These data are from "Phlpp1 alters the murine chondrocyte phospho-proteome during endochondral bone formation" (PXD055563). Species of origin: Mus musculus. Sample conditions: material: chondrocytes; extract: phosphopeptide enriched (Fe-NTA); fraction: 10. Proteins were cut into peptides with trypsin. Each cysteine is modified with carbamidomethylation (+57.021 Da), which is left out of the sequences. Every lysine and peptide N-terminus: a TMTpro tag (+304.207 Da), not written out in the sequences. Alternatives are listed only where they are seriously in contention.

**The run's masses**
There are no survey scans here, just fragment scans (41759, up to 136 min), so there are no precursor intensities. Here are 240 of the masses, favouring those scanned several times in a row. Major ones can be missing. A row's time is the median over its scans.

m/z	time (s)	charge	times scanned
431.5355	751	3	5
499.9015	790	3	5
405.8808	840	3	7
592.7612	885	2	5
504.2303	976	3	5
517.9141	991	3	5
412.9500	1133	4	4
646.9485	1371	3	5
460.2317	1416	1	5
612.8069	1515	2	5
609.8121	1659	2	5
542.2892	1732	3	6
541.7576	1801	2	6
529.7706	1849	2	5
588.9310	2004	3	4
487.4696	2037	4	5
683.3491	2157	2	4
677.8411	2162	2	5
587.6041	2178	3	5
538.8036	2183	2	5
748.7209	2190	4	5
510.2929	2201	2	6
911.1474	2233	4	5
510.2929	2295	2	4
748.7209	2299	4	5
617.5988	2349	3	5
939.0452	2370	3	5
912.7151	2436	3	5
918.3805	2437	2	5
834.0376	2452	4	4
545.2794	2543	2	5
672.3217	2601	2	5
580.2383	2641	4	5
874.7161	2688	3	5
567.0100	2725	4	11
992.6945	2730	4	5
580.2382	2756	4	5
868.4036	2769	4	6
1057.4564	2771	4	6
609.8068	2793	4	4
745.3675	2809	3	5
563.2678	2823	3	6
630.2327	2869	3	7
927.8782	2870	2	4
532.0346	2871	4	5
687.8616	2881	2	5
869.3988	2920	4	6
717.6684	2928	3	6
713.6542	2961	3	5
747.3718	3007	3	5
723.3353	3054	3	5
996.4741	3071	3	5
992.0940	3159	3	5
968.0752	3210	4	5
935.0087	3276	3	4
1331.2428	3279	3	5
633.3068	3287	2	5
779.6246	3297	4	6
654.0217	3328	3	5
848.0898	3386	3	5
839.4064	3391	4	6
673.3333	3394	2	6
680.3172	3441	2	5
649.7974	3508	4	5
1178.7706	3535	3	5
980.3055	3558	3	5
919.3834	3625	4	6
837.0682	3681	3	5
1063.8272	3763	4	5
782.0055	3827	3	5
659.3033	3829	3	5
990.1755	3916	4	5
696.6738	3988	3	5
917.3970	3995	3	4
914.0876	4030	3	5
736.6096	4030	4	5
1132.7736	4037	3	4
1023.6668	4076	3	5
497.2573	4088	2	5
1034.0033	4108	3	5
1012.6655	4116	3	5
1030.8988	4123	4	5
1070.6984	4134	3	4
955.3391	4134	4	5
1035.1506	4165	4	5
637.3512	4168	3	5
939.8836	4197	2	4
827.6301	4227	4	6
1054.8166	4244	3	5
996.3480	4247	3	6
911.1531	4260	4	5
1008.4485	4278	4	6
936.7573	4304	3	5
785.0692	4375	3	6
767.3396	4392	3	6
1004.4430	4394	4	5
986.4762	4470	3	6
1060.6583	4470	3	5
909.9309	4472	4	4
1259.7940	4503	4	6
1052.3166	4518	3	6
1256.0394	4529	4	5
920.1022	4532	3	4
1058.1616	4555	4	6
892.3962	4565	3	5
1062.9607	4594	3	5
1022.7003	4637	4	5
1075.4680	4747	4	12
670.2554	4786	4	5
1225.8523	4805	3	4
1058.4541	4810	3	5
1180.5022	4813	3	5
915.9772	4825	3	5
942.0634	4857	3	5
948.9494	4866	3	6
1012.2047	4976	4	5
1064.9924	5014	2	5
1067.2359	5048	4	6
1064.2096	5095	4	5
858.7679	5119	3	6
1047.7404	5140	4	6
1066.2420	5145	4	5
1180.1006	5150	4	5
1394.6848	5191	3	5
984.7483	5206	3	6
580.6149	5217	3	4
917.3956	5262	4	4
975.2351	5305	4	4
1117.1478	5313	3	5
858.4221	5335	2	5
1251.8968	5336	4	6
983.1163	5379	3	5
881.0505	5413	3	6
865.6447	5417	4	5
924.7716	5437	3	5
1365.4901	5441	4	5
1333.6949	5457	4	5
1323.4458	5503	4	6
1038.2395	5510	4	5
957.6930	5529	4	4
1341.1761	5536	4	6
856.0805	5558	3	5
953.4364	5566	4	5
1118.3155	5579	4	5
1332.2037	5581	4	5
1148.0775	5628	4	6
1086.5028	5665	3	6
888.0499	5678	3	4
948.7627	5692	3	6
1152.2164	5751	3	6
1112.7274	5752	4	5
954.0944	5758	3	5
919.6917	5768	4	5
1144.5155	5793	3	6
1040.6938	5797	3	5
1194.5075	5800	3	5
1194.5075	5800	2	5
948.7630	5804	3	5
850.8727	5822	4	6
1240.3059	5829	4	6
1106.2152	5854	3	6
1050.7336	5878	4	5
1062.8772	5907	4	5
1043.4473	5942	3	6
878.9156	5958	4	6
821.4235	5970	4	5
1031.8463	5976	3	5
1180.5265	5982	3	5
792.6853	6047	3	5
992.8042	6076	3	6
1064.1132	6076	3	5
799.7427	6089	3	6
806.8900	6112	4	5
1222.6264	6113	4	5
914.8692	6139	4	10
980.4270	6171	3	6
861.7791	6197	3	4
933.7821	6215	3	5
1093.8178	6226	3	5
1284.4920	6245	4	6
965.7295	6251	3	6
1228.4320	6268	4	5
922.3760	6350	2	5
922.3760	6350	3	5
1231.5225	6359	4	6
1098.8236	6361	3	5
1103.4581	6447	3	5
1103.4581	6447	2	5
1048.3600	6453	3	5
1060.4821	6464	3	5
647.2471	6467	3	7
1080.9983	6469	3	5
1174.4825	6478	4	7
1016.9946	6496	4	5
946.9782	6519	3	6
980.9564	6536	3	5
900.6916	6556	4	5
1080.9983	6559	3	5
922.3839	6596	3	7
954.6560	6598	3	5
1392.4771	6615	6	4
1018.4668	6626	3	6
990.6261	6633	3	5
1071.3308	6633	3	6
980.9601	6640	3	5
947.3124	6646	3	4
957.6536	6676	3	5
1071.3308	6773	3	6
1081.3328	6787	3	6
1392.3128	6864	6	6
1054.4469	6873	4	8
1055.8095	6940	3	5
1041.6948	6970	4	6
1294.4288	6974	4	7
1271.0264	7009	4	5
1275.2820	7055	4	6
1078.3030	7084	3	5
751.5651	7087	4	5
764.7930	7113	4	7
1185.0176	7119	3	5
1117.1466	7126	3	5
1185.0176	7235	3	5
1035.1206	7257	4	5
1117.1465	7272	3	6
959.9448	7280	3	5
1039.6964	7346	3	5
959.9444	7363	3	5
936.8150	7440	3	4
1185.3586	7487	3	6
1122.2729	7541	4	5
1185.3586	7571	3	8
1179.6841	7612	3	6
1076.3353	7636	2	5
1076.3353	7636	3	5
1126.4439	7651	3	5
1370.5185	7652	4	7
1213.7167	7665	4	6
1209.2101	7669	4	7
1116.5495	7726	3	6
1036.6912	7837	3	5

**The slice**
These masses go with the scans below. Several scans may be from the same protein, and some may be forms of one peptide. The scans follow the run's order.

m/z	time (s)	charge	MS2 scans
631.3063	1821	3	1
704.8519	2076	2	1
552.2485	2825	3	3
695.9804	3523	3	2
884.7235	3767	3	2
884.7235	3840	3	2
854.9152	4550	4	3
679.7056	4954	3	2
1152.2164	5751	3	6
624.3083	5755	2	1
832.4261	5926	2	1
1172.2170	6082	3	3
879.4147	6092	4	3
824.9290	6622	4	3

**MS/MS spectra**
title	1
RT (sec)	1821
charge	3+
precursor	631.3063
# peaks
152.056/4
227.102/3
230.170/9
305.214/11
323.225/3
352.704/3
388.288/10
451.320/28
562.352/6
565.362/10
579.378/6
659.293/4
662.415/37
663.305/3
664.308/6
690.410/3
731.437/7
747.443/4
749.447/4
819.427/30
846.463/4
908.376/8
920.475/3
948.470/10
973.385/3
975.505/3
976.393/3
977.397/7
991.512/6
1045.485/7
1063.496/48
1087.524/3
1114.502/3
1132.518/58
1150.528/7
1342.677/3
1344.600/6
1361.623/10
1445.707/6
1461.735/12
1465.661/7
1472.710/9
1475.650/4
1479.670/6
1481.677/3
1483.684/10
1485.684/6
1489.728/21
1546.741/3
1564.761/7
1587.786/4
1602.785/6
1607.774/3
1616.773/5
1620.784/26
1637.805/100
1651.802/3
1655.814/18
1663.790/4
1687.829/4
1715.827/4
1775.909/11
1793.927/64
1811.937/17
Candidate peptides: {"RNEDEDS[+79.9663]PNK": "99%"}
Assignments:
* 305.21 = cleaved tag
* 352.70 = b3²⁺
* 451.32 = y1
* 565.36 = y2
* 662.42 = y3
* 731.44 = y4-H3PO4
* 819.43 = b4
* 846.46 = y5-H3PO4
* 920.48 = a5
* 948.47 = b5
* 975.51 = y6-H3PO4
* 1045.49 = b6-H2O
* 1063.50 = b6
* 1132.52 = b7-H3PO4

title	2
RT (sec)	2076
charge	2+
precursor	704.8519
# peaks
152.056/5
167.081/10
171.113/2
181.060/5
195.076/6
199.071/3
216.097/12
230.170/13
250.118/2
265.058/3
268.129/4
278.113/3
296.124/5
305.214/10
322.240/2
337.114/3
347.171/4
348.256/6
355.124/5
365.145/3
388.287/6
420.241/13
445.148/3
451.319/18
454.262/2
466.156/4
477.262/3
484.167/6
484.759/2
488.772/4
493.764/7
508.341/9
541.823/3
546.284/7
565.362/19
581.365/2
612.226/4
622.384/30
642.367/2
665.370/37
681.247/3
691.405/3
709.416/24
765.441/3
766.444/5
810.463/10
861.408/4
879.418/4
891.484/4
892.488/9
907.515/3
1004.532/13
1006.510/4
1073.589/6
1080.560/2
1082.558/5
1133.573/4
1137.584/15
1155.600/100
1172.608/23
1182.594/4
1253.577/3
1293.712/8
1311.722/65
Candidate peptides: {"DGS[+79.9663]GQEK": "90%"}
Assignments:
* 305.21 = cleaved tag
* 420.24 = b1
* 451.32 = y1
* 477.26 = b2
* 546.28 = b3-H3PO4
* 691.41 = y3-NH3
* 765.44 = y4
* 891.48 = y6-H3PO4

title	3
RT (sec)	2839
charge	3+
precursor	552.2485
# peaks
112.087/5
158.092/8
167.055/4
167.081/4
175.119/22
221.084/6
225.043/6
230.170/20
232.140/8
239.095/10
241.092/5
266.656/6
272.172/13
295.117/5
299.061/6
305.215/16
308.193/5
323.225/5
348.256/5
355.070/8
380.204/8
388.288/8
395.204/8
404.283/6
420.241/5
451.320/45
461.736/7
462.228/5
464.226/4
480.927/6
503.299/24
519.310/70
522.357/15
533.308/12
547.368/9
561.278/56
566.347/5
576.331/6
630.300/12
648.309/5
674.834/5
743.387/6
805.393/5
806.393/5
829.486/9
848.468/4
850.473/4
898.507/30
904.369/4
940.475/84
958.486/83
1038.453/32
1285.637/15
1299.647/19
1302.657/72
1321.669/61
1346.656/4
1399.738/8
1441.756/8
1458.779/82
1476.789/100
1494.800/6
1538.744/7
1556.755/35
Candidate peptides: {"VDGPRS[+79.9663]PS[+79.9663]YGR": "99%"}
Assignments:
* 112.09 = immonium R-NH3
* 158.09 = y1-NH3
* 175.12 = y1
* 232.14 = y2
* 305.22 = cleaved tag
* 395.20 = y3
* 404.28 = b1
* 464.23 = y4-H3PO4
* 519.31 = b2
* 561.28 = y5-H3PO4
* 576.33 = b3
* 829.49 = b5
* 898.51 = b6-H3PO4
* 1038.45 = y9-H3PO4

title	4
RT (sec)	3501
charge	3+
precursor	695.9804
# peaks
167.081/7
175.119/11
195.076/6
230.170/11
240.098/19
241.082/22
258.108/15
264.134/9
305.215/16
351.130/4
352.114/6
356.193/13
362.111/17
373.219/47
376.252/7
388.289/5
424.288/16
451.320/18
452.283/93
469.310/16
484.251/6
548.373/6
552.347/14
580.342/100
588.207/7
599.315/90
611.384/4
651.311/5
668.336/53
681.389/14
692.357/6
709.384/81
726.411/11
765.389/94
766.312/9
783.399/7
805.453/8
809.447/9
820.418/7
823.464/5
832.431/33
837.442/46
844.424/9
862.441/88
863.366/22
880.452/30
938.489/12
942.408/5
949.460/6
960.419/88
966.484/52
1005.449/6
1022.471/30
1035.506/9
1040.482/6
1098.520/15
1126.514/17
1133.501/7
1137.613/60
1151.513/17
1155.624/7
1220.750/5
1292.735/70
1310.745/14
Candidate peptides: {"FQEQECPPS[+79.9663]PEPTR": "99%"}
Assignments:
* 175.12 = y1
* 240.10 = int QE-H2O
* 258.11 = int QE
* 305.22 = cleaved tag
* 356.19 = y3-NH3
* 362.11 = int PPS[+79.9663]
* 373.22 = y3
* 424.29 = a1
* 452.28 = b1
* 484.25 = y4-H2O
* 552.35 = a2
* 580.34 = b2
* 588.21 = int PPS[+79.9663]PE
* 599.32 = y5
* 668.34 = y6-H3PO4
* 681.39 = a3
* 692.36 = b3-NH3
* 709.38 = b3
* 765.39 = y7-H3PO4
* 766.31 = y6
* 809.45 = a4
* 820.42 = b4-NH3
* 837.44 = b4
* 862.44 = y8-H3PO4
* 863.37 = y7
* 938.49 = a5
* 942.41 = y8-H2O
* 949.46 = b5-NH3
* 960.42 = y8
* 966.48 = b5
* 1022.47 = y9-H3PO4
* 1098.52 = a6
* 1126.51 = b6
* 1151.51 = y10-H3PO4

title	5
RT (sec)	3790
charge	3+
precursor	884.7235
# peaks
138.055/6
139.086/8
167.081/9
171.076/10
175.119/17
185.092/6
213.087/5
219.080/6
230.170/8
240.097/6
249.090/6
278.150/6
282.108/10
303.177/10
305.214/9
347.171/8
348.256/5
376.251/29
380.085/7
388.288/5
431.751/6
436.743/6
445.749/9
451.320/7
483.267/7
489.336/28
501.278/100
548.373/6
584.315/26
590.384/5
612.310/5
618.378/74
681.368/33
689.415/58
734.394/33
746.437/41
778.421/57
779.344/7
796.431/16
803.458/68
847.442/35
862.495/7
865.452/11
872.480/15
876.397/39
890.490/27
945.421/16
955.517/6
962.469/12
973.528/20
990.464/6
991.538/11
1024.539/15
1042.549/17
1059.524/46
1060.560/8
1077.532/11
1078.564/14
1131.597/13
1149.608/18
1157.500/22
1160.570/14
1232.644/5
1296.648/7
Candidate peptides: {"ALEAGGSTSAM[+15.9949]TPDS[+79.9663]PPT[+79.9663]PTQR": "55%", "ALEAGGSTSAM[+15.9949]T[+79.9663]PDSPPT[+79.9663]PTQR": "45%"}
Assignments (first sequence):
* 175.12 = y1
* 185.09 = int PD-CO
* 213.09 = int PD
* 219.08 = int AM[+15.9949]
* 249.09 = int M[+15.9949]T
* 303.18 = y2
* 305.21 = cleaved tag
* 348.26 = a1
* 376.25 = b1
* 380.09 = int PDS[+79.9663]
* 483.27 = y4-H2O
* 489.34 = b2
* 501.28 = y4
* 584.32 = y5-H3PO4
* 590.38 = a3
* 618.38 = b3
* 681.37 = y6-H3PO4
* 689.42 = b4
* 746.44 = b5
* 778.42 = y7-H3PO4
* 779.34 = y6
* 803.46 = b6
* 862.50 = a7
* 872.48 = b7-H2O
* 876.40 = y7
* 890.49 = b7
* 945.42 = y8-H3PO4
* 973.53 = b8-H2O
* 991.54 = b8
* 1060.56 = b9-H2O
* 1078.56 = b9
* 1131.60 = b10-H2O
* 1149.61 = b10
* 1157.50 = y10-H3PO4
* 1232.64 = b11-CH4SO
* 1296.65 = b11

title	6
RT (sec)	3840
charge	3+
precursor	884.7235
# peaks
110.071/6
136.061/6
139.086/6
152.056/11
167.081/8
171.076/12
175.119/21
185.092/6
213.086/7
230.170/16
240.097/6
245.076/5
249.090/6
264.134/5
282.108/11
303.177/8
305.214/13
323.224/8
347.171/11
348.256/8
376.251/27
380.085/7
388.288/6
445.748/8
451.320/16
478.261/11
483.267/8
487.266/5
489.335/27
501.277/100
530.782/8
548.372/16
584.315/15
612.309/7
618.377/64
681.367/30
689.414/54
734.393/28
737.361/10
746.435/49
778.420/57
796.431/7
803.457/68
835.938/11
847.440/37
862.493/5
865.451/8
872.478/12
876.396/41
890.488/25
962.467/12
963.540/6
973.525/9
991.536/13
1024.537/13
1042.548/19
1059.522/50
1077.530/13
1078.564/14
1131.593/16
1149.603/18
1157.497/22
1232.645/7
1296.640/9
Candidate peptides: {"ALEAGGSTSAM[+15.9949]T[+79.9663]PDSPPT[+79.9663]PTQR": "95%"}
Assignments:
* 167.08 = int SP-H2O
* 175.12 = y1
* 185.09 = int SP
* 213.09 = int PD
* 303.18 = y2
* 305.21 = cleaved tag
* 348.26 = a1
* 376.25 = b1
* 483.27 = y4-H2O
* 489.34 = b2
* 501.28 = y4
* 584.32 = y5-H3PO4
* 618.38 = b3
* 681.37 = y6-H3PO4
* 689.41 = b4
* 746.44 = b5
* 778.42 = y7-H3PO4
* 803.46 = b6
* 862.49 = a7
* 865.45 = y8-H3PO4
* 872.48 = b7-H2O
* 876.40 = y7
* 890.49 = b7
* 963.54 = a8
* 973.53 = b8-H2O
* 991.54 = b8
* 1077.53 = y10-H3PO4
* 1078.56 = b9
* 1131.59 = b10-H2O
* 1149.60 = b10
* 1157.50 = y10-H2O
* 1232.65 = b11-CH4SO
* 1296.64 = b11

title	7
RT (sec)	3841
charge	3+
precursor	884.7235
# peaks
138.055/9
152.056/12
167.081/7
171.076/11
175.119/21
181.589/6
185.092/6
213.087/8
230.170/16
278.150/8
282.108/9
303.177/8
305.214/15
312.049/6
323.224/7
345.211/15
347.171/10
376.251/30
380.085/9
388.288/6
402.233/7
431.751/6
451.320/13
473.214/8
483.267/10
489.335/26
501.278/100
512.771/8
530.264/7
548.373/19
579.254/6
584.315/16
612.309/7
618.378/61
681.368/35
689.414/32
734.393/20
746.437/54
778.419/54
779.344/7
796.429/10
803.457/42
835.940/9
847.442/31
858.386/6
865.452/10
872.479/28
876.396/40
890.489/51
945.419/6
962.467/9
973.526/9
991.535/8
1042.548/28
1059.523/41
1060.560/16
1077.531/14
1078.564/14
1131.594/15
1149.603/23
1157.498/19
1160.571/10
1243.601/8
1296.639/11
Same precursor as scan 6 and at about the same time. A modification may sit on another residue here, which would move the fragments between the two sites. Shared peaks include scan 6's b8, b9, b10, b11, y1, y2, y4 and y7.
Candidate peptides: {"ALEAGGSTSAM[+15.9949]TPDS[+79.9663]PPT[+79.9663]PTQR": "70%", "ALEAGGSTSAM[+15.9949]T[+79.9663]PDSPPT[+79.9663]PTQR": "25%"}
Assignments (first sequence):
* 175.12 = y1
* 185.09 = int PD-CO
* 213.09 = int PD
* 303.18 = y2
* 305.21 = cleaved tag
* 376.25 = b1
* 380.09 = int PDS[+79.9663]
* 473.21 = y8-H3PO4²⁺
* 483.27 = y4-H2O
* 489.34 = b2
* 501.28 = y4
* 579.25 = y10-H3PO4²⁺
* 584.32 = y5-H3PO4
* 618.38 = b3
* 681.37 = y6-H3PO4
* 689.41 = b4
* 746.44 = b5
* 778.42 = y7-H3PO4
* 779.34 = y6
* 803.46 = b6
* 858.39 = y7-H2O
* 872.48 = b7-H2O
* 876.40 = y7
* 890.49 = b7
* 945.42 = y8-H3PO4
* 973.53 = b8-H2O
* 991.54 = b8
* 1060.56 = b9-H2O
* 1078.56 = b9
* 1131.59 = b10-H2O
* 1149.60 = b10
* 1157.50 = y10-H3PO4
* 1296.64 = b11

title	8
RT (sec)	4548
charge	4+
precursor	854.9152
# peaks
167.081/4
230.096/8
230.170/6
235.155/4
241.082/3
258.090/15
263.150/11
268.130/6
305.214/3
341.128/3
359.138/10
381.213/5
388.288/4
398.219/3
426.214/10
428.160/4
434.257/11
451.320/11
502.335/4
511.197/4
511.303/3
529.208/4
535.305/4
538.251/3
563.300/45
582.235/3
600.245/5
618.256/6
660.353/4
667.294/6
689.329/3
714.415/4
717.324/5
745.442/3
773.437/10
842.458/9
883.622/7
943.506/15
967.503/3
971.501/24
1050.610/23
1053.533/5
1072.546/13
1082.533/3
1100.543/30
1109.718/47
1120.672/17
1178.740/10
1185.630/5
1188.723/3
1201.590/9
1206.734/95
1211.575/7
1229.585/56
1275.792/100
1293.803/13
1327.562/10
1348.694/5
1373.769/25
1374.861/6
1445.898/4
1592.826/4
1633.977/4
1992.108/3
Candidate peptides: {"EEPLS[+79.9663]EEEPCTSTAVPS[+79.9663]PEKK": "99%"}
Assignments:
* 230.10 = int PC-CO
* 258.09 = int PC
* 305.21 = cleaved tag
* 341.13 = int PCT-H2O
* 359.14 = int PCT
* 434.26 = b1
* 451.32 = y1
* 535.31 = a2
* 563.30 = b2
* 618.26 = int PCTSTA
* 660.35 = b3
* 745.44 = a4
* 773.44 = b4
* 842.46 = b5-H3PO4
* 883.62 = y2
* 971.50 = b6-H3PO4
* 1100.54 = b7-H3PO4
* 1109.72 = y4
* 1178.74 = y5-H3PO4
* 1229.59 = b8-H3PO4
* 1275.79 = y6-H3PO4
* 1327.56 = b8
* 1373.77 = y6
* 1374.86 = y7-H3PO4
* 1445.90 = y8-H3PO4
* 1633.98 = y10-H3PO4
* 1992.11 = y13-H3PO4

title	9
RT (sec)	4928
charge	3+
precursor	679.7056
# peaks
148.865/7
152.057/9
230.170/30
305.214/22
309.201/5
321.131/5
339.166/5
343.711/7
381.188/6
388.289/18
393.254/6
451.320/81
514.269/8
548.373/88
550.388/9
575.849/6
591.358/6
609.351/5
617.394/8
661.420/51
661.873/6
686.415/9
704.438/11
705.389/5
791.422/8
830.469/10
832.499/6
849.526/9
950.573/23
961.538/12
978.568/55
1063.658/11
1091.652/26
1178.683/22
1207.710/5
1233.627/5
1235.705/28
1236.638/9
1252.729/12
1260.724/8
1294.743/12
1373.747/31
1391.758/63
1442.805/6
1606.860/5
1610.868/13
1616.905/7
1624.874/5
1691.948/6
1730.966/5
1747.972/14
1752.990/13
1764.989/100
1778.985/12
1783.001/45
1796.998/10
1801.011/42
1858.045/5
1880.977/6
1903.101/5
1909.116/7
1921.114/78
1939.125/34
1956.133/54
Candidate peptides: {"RFIQELSGSS[+79.9663]PK": "99%"}
Assignments:
* 305.21 = cleaved tag
* 309.20 = y3-H3PO4²⁺
* 451.32 = y1
* 548.37 = y2
* 591.36 = b2-NH3
* 609.35 = b8-H2O²⁺
* 617.39 = y3-H3PO4
* 661.87 = b9²⁺
* 704.44 = b3-NH3
* 832.50 = b4-NH3
* 849.53 = b4
* 950.57 = a5
* 961.54 = b5-NH3
* 978.57 = b5
* 1063.66 = a6
* 1091.65 = b6
* 1178.68 = b7
* 1207.71 = a8
* 1235.71 = b8
* 1391.76 = b10-H3PO4

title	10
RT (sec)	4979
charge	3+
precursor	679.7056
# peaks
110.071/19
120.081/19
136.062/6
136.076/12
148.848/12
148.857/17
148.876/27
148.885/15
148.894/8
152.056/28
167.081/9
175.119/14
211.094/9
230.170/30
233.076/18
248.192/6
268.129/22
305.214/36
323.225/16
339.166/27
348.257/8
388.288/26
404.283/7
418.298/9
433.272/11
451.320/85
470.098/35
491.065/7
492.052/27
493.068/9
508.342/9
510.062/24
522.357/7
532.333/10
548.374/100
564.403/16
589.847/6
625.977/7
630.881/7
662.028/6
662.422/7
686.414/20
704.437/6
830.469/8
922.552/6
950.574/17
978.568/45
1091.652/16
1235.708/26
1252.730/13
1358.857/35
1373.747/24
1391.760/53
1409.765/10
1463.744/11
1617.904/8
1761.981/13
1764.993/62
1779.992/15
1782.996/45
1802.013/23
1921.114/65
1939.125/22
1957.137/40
Same precursor as scan 9. Shared peaks include that scan's b5, b6, b8, y1 and y2.
Candidate peptides: {"RFIQELSGSS[+79.9663]PK": "90%", "RFIQELSGS[+79.9663]SPK": "10%"}
Assignments (first sequence):
* 120.08 = immonium F
* 305.21 = cleaved tag
* 451.32 = y1
* 548.37 = y2
* 589.85 = b7²⁺
* 704.44 = b3-NH3
* 950.57 = a5
* 978.57 = b5
* 1091.65 = b6
* 1235.71 = b8
* 1391.76 = b10-H3PO4

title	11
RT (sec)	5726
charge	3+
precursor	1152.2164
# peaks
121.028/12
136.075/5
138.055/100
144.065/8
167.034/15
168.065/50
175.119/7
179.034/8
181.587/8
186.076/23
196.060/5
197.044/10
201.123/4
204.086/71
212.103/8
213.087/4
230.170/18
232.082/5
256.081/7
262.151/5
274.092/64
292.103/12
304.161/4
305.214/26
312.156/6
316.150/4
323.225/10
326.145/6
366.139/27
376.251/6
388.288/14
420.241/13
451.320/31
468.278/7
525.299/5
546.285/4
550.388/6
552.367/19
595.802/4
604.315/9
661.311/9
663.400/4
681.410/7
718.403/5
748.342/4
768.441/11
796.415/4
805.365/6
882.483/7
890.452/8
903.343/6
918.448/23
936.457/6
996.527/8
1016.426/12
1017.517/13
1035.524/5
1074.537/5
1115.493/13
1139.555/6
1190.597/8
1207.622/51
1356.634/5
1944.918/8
Candidate peptides: {"N[+0.9840]GSDSGLVGSGSSISDLES[+79.9663]LPNNNSETK": "90%"}
Assignments:
* 305.21 = cleaved tag
* 316.15 = int ISD
* 326.15 = int PNN
* 420.24 = b1
* 451.32 = y1
* 546.29 = b3-H2O
* 552.37 = y2
* 595.80 = y8-NH3²⁺
* 604.32 = y8²⁺
* 661.31 = b4-H2O
* 663.40 = y3-H2O
* 681.41 = y3
* 748.34 = b5-H2O
* 768.44 = y4
* 805.37 = b6-H2O
* 882.48 = y5
* 918.45 = b7-H2O
* 936.46 = b7
* 996.53 = y6
* 1017.52 = b8-H2O
* 1035.52 = b8
* 1074.54 = b9-H2O
* 1190.60 = y8-NH3
* 1207.62 = y8

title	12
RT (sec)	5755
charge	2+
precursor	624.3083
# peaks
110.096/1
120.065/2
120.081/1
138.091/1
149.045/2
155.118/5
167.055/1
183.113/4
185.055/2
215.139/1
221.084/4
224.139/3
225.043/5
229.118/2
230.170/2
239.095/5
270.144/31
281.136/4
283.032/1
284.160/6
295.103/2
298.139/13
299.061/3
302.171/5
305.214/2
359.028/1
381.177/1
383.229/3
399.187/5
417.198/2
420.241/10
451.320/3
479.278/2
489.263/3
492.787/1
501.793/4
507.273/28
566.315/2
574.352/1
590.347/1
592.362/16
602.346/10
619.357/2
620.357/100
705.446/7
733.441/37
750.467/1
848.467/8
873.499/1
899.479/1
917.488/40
Candidate peptides: {"DSLIDS[+79.9663]LT": "98%"}
Assignments:
* 120.07 = y1
* 215.14 = y2-H2O
* 229.12 = int ID
* 283.03 = int DS[+79.9663]
* 302.17 = y3-H3PO4
* 305.21 = cleaved tag
* 417.20 = y4-H3PO4
* 420.24 = b1
* 479.28 = a2
* 489.26 = b2-H2O
* 507.27 = b2
* 592.36 = a3
* 602.35 = b3-H2O
* 620.36 = b3
* 705.45 = a4
* 733.44 = b4
* 848.47 = b5
* 917.49 = b6-H3PO4

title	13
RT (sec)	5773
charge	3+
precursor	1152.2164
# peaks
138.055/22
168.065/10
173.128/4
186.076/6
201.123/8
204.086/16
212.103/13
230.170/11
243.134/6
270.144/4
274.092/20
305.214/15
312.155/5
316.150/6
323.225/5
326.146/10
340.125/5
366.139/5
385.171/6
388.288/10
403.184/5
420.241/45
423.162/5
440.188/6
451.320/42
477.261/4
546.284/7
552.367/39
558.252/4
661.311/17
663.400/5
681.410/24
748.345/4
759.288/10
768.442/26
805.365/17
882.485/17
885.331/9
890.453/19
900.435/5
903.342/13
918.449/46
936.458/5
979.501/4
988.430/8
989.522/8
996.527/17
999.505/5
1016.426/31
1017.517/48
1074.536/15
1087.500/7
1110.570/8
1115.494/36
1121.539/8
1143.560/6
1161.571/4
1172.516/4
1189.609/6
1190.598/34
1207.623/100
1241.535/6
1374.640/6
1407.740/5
The same precursor as scan 11. A modification may sit on another residue here, which would move the fragments between the two sites. The peaks in common include that scan's b7, y1, y2, y3, y4, y5, y6 and y8.
Candidate peptides: {"N[+0.9840]GSDSGLVGS[+79.9663]GSSISDLESLPNNNSETK": "90%"}
Assignments:
* 173.13 = int SI-CO
* 201.12 = int SI
* 212.10 = int PN
* 243.13 = int LE
* 305.21 = cleaved tag
* 316.15 = int ISD
* 326.15 = int PNN
* 403.18 = int SISD
* 420.24 = b1
* 440.19 = int PNNN
* 451.32 = y1
* 477.26 = b2
* 546.28 = b3-H2O
* 552.37 = y2
* 661.31 = b4-H2O
* 663.40 = y3-H2O
* 681.41 = y3
* 748.35 = b5-H2O
* 768.44 = y4
* 805.37 = b6-H2O
* 882.49 = y5
* 918.45 = b7-H2O
* 936.46 = b7
* 979.50 = y6-NH3
* 996.53 = y6
* 1017.52 = b8-H2O
* 1074.54 = b9-H2O
* 1110.57 = y7
* 1161.57 = b10-H3PO4
* 1189.61 = y8-H2O
* 1190.60 = y8-NH3
* 1207.62 = y8
* 1241.54 = b10-H2O
* 1407.74 = y10

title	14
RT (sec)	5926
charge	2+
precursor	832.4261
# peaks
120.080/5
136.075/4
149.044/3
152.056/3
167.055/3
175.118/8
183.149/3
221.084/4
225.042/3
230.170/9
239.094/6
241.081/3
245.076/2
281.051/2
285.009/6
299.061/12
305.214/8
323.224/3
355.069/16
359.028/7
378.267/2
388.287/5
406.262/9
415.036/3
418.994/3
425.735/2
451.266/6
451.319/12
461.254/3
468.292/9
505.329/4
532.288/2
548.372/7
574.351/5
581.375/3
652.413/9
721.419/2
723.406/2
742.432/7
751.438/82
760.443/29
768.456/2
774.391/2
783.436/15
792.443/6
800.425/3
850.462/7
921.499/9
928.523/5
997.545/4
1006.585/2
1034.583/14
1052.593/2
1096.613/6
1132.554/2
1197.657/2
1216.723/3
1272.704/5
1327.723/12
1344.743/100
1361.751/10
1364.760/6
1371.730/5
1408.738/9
Candidate peptides: {"TVS[+79.9663]FEALPIM[+15.9949]R": "99%"}
Assignments:
* 120.08 = immonium F
* 175.12 = y1
* 305.21 = cleaved tag
* 378.27 = a1
* 406.26 = b1
* 468.29 = y4-CH4SO
* 505.33 = b2
* 532.29 = y4
* 574.35 = b3-H3PO4
* 581.38 = y5-CH4SO
* 652.41 = y6-CH4SO
* 721.42 = b4-H3PO4
* 783.44 = precursor-H3PO4²⁺
* 800.43 = precursor-CH4SO²⁺
* 850.46 = b5-H3PO4
* 921.50 = b6-H3PO4
* 928.52 = y8-CH4SO
* 1034.58 = b7-H3PO4
* 1132.55 = b7

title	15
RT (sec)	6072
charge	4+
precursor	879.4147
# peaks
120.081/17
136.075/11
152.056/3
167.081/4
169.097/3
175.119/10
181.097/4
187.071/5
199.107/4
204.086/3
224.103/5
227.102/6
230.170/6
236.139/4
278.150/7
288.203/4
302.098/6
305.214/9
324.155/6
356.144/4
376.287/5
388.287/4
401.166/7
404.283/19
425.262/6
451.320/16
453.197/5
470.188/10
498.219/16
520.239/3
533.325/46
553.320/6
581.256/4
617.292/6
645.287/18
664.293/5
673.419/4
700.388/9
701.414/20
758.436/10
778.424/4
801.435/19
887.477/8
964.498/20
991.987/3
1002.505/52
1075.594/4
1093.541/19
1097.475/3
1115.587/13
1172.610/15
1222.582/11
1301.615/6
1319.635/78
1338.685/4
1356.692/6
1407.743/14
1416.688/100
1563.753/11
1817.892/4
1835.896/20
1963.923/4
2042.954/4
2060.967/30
Candidate peptides: {"VEPAGEDLGTT[+79.9663]PPTSDFPPEEYTFQHLR": "85%", "VEPAGEDLGT[+79.9663]TPPTSDFPPEEYTFQHLR": "10%"}
Assignments (first sequence):
* 120.08 = immonium F
* 136.08 = immonium Y
* 169.10 = int PA
* 175.12 = y1
* 181.10 = int PT-H2O
* 187.07 = int GE
* 199.11 = int PT
* 227.10 = int EP
* 288.20 = y2
* 302.10 = int GED
* 305.21 = cleaved tag
* 324.16 = int PPE
* 356.14 = int PEE
* 376.29 = a1
* 401.17 = int PTSD
* 404.28 = b1
* 425.26 = y3
* 453.20 = int PPEE
* 470.19 = int PAGED
* 498.22 = int PPTSD
* 533.33 = b2
* 553.32 = y4
* 645.29 = int PPTSDF
* 673.42 = a4
* 700.39 = y5
* 701.41 = b4
* 758.44 = b5
* 801.44 = y6
* 887.48 = b6
* 964.50 = y7
* 1002.51 = b7
* 1093.54 = y8
* 1115.59 = b8
* 1172.61 = b9
* 1222.58 = y9
* 1301.62 = y10-H2O
* 1319.64 = y10
* 1356.69 = b11-H3PO4
* 1416.69 = y11
* 1563.75 = y12
* 1963.92 = y16
* 2042.95 = y17-H2O
* 2060.97 = y17

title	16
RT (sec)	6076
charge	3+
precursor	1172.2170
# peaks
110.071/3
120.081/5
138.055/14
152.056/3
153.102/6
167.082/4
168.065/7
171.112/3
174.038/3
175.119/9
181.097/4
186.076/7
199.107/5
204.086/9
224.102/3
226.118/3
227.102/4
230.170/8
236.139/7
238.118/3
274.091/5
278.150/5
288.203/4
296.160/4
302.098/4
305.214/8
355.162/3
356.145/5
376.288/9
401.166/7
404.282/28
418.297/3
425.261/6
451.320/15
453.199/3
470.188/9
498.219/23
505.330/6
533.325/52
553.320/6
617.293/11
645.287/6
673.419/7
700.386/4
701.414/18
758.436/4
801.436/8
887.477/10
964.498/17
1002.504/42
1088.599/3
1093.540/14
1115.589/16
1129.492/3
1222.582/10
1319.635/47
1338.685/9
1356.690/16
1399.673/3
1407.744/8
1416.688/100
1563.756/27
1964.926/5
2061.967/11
Candidate peptides: {"VEPAGEDLGTT[+79.9663]PPTSDFPPEEYTFQHLR": "50%", "VEPAGEDLGT[+79.9663]TPPTSDFPPEEYTFQHLR": "20%", "VEPAGEDLGTTPPTS[+79.9663]DFPPEEYTFQHLR": "20%", "VEPAGEDLGTTPPT[+79.9663]SDFPPEEYTFQHLR": "10%"}
Assignments (first sequence):
* 110.07 = immonium H
* 120.08 = immonium F
* 171.11 = int LG
* 175.12 = y1
* 181.10 = int PT-H2O
* 199.11 = int PT
* 226.12 = int PAG
* 227.10 = int EP
* 278.15 = int PPT-H2O
* 288.20 = y2
* 296.16 = int PPT
* 302.10 = int GED
* 305.21 = cleaved tag
* 355.16 = int EPAG
* 356.15 = int PEE
* 376.29 = a1
* 401.17 = int PTSD
* 404.28 = b1
* 425.26 = y3
* 453.20 = int PPEE
* 470.19 = int PAGED
* 498.22 = int PPTSD
* 505.33 = a2
* 533.33 = b2
* 553.32 = y4
* 645.29 = int PPTSDF
* 673.42 = a4
* 700.39 = y5
* 701.41 = b4
* 758.44 = b5
* 801.44 = y6
* 887.48 = b6
* 964.50 = y7
* 1002.50 = b7
* 1093.54 = y8
* 1115.59 = b8
* 1222.58 = y9
* 1319.64 = y10
* 1356.69 = b11-H3PO4
* 1399.67 = y11-NH3
* 1416.69 = y11
* 1563.76 = y12

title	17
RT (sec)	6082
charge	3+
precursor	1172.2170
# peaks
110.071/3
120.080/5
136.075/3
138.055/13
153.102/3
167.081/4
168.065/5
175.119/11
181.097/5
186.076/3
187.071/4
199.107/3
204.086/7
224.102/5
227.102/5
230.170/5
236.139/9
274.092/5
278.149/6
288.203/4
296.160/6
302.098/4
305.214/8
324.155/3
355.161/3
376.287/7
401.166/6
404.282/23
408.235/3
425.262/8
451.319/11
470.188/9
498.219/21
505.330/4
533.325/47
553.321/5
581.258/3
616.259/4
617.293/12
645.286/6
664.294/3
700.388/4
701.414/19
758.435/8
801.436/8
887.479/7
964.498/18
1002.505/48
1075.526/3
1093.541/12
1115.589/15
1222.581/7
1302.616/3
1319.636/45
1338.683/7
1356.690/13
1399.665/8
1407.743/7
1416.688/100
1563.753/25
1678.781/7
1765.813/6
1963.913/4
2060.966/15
The same neutral mass as scan 15, in a different charge state and at about the same time. Shared peaks include that scan's y7, y8, y9, y10, y11, y12, y16 and y17.
Candidate peptides: {"VEPAGEDLGTT[+79.9663]PPTSDFPPEEYTFQHLR": "75%", "VEPAGEDLGT[+79.9663]TPPTSDFPPEEYTFQHLR": "20%"}
Assignments (first sequence):
* 110.07 = immonium H
* 120.08 = immonium F
* 136.08 = immonium Y
* 175.12 = y1
* 181.10 = int PT-H2O
* 187.07 = int GE
* 199.11 = int PT
* 227.10 = int EP
* 278.15 = int PPT-H2O
* 288.20 = y2
* 296.16 = int PPT
* 302.10 = int GED
* 305.21 = cleaved tag
* 324.16 = int PPE
* 355.16 = int EPAG
* 376.29 = a1
* 401.17 = int PTSD
* 404.28 = b1
* 408.24 = y3-NH3
* 425.26 = y3
* 470.19 = int PAGED
* 498.22 = int PPTSD
* 505.33 = a2
* 533.33 = b2
* 553.32 = y4
* 616.26 = int PPEEY
* 645.29 = int PPTSDF
* 700.39 = y5
* 701.41 = b4
* 758.44 = b5
* 801.44 = y6
* 887.48 = b6
* 964.50 = y7
* 1002.51 = b7
* 1075.53 = y8-H2O
* 1093.54 = y8
* 1115.59 = b8
* 1222.58 = y9
* 1302.62 = y10-NH3
* 1319.64 = y10
* 1356.69 = b11-H3PO4
* 1399.67 = y11-NH3
* 1416.69 = y11
* 1563.75 = y12
* 1678.78 = y13
* 1765.81 = y14
* 1963.91 = y16
* 2060.97 = y17

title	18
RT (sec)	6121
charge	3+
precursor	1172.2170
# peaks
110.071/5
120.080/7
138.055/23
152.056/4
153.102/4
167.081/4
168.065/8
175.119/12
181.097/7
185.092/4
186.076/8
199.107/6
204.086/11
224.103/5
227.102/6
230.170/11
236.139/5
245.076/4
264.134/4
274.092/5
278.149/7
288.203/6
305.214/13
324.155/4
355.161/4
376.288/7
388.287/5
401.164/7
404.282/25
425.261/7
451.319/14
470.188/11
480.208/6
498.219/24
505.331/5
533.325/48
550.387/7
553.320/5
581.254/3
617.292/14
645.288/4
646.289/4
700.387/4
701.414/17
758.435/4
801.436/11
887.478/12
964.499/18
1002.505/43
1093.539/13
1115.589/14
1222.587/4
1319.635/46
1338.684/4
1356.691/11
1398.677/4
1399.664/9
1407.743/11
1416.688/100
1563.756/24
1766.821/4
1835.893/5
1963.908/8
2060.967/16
The same neutral mass as scan 15, at another charge. Recurring here: scan 15's y7, y8, y9, y10, y11, y12, y16 and y17.
Candidate peptides: {"VEPAGEDLGTT[+79.9663]PPTSDFPPEEYTFQHLR": "75%", "VEPAGEDLGT[+79.9663]TPPTSDFPPEEYTFQHLR": "20%"}
Assignments (first sequence):
* 110.07 = immonium H
* 120.08 = immonium F
* 175.12 = y1
* 181.10 = int PT-H2O
* 199.11 = int PT
* 227.10 = int EP
* 245.08 = int ED
* 288.20 = y2
* 305.21 = cleaved tag
* 324.16 = int PPE
* 355.16 = int EPAG
* 376.29 = a1
* 401.16 = int PTSD
* 404.28 = b1
* 425.26 = y3
* 470.19 = int PAGED
* 498.22 = int PPTSD
* 505.33 = a2
* 533.33 = b2
* 553.32 = y4
* 645.29 = int PPTSDF
* 700.39 = y5
* 701.41 = b4
* 758.44 = b5
* 801.44 = y6
* 887.48 = b6
* 964.50 = y7
* 1002.51 = b7
* 1093.54 = y8
* 1115.59 = b8
* 1222.59 = y9
* 1319.64 = y10
* 1356.69 = b11-H3PO4
* 1398.68 = y11-H2O
* 1399.66 = y11-NH3
* 1416.69 = y11
* 1563.76 = y12
* 1963.91 = y16
* 2060.97 = y17

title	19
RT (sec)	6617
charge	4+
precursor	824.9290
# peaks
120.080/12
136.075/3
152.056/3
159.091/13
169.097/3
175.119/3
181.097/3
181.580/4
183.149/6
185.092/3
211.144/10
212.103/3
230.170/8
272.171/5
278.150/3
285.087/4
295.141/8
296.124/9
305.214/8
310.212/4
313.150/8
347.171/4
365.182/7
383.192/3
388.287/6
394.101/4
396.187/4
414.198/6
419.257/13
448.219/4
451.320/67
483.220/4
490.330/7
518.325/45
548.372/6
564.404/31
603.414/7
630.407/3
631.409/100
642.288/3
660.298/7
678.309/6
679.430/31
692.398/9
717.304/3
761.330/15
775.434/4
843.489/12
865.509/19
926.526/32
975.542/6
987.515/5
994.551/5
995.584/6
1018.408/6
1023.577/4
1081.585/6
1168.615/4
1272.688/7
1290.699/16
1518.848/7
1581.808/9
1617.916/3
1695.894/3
Candidate peptides: {"NVIPDT[+79.9663]PPSTPLVPSQTSSEWDIK": "85%", "NVIPDTPPST[+79.9663]PLVPSQTSSEWDIK": "10%"}
Assignments (first sequence):
* 159.09 = immonium W
* 183.15 = int IP-CO
* 185.09 = int PS
* 211.14 = int IP
* 295.14 = int PSQ-H2O
* 305.21 = cleaved tag
* 310.21 = int VIP
* 313.15 = int PSQ
* 383.19 = int PPST
* 394.10 = int PDT[+79.9663]
* 414.20 = int PSQT
* 419.26 = b1
* 451.32 = y1
* 490.33 = a2
* 518.33 = b2
* 564.40 = y2
* 603.41 = a3
* 631.41 = b3
* 679.43 = y3
* 843.49 = b5
* 865.51 = y4
* 926.53 = b6-H3PO4
* 994.55 = y5
* 1023.58 = b7-H3PO4
* 1081.59 = y6
* 1168.62 = y7
* 1518.85 = b12-H3PO4
* 1581.81 = y11
* 1617.92 = b13-H3PO4

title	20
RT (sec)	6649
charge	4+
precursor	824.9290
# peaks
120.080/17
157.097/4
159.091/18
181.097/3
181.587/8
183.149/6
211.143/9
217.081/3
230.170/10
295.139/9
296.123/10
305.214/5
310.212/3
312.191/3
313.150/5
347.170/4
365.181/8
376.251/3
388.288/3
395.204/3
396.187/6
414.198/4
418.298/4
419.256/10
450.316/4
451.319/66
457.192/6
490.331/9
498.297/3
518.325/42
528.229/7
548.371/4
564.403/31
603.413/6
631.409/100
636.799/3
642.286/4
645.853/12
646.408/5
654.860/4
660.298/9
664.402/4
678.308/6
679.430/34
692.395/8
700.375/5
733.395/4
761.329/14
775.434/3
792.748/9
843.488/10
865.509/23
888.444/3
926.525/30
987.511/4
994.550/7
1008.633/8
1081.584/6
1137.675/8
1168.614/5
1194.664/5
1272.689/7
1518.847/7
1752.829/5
The same precursor as scan 19. Recurring here: scan 19's b5, y1, y2, y3, y4, y5, y6 and y7.
Candidate peptides: {"NVIPDT[+79.9663]PPSTPLVPSQTSSEWDIK": "90%", "NVIPDTPPST[+79.9663]PLVPSQTSSEWDIK": "5%"}
Assignments (first sequence):
* 159.09 = immonium W
* 183.15 = int IP-CO
* 211.14 = int IP
* 217.08 = int SE
* 295.14 = int PSQ-H2O
* 305.21 = cleaved tag
* 310.21 = int VIP
* 312.19 = int TPL
* 313.15 = int PSQ
* 414.20 = int PSQT
* 419.26 = b1
* 451.32 = y1
* 490.33 = a2
* 518.33 = b2
* 564.40 = y2
* 603.41 = a3
* 631.41 = b3
* 679.43 = y3
* 843.49 = b5
* 865.51 = y4
* 926.53 = b6-H3PO4
* 994.55 = y5
* 1081.58 = y6
* 1168.61 = y7
* 1518.85 = b12-H3PO4

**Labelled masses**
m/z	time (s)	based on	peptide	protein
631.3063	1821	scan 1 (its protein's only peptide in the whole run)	RNEDEDS[+79.9663]PNK	Rpl31 (rests on one peptide)
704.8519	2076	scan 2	DGS[+79.9663]GQEK	Rras2
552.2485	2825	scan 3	VDGPRS[+79.9663]PS[+79.9663]YGR	Srsf1
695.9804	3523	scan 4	FQEQECPPS[+79.9663]PEPTR	Rras2
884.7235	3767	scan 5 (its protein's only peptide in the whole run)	ALEAGGSTSAM[+15.9949]TPDS[+79.9663]PPT[+79.9663]PTQR (site uncertain)	Ifngr1 (rests on one peptide)
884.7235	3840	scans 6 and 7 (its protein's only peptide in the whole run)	ALEAGGSTSAM[+15.9949]T[+79.9663]PDSPPT[+79.9663]PTQR	Ifngr1 (rests on one peptide)
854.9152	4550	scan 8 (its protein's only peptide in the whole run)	EEPLS[+79.9663]EEEPCTSTAVPS[+79.9663]PEKK	Nop58 (rests on one peptide)
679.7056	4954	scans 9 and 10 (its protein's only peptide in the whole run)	RFIQELSGSS[+79.9663]PK	Tfap4 (rests on one peptide)
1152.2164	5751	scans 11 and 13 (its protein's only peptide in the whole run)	N[+0.9840]GSDSGLVGS[+79.9663]GSSISDLESLPNNNSETK	Ifngr1 (rests on one peptide)
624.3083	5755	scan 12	DSLIDS[+79.9663]LT	Eif6
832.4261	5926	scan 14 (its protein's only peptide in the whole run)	TVS[+79.9663]FEALPIM[+15.9949]R	Ankrd28 (rests on one peptide)
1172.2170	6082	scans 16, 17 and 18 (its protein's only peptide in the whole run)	VEPAGEDLGTT[+79.9663]PPTSDFPPEEYTFQHLR (site uncertain)	Nfatc1 (rests on one peptide)
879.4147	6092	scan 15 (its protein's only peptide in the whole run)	VEPAGEDLGTT[+79.9663]PPTSDFPPEEYTFQHLR (site uncertain)	Nfatc1 (rests on one peptide)
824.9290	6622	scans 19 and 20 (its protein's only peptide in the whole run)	NVIPDT[+79.9663]PPSTPLVPSQTSSEWDIK (site uncertain)	Akap11 (rests on one peptide)

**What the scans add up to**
- Scans 2 and 4: 2 peptides of Ras-related protein R-Ras2 (Rras2, P62071). These scans cover residues 8-14 and 178-191 of its 204 residues.
- Scans 5, 6, 7, 11 and 13: 2 peptides of Interferon gamma receptor 1 (Ifngr1, P15261). These scans cover residues 356-377 and 400-427 of its 477 residues.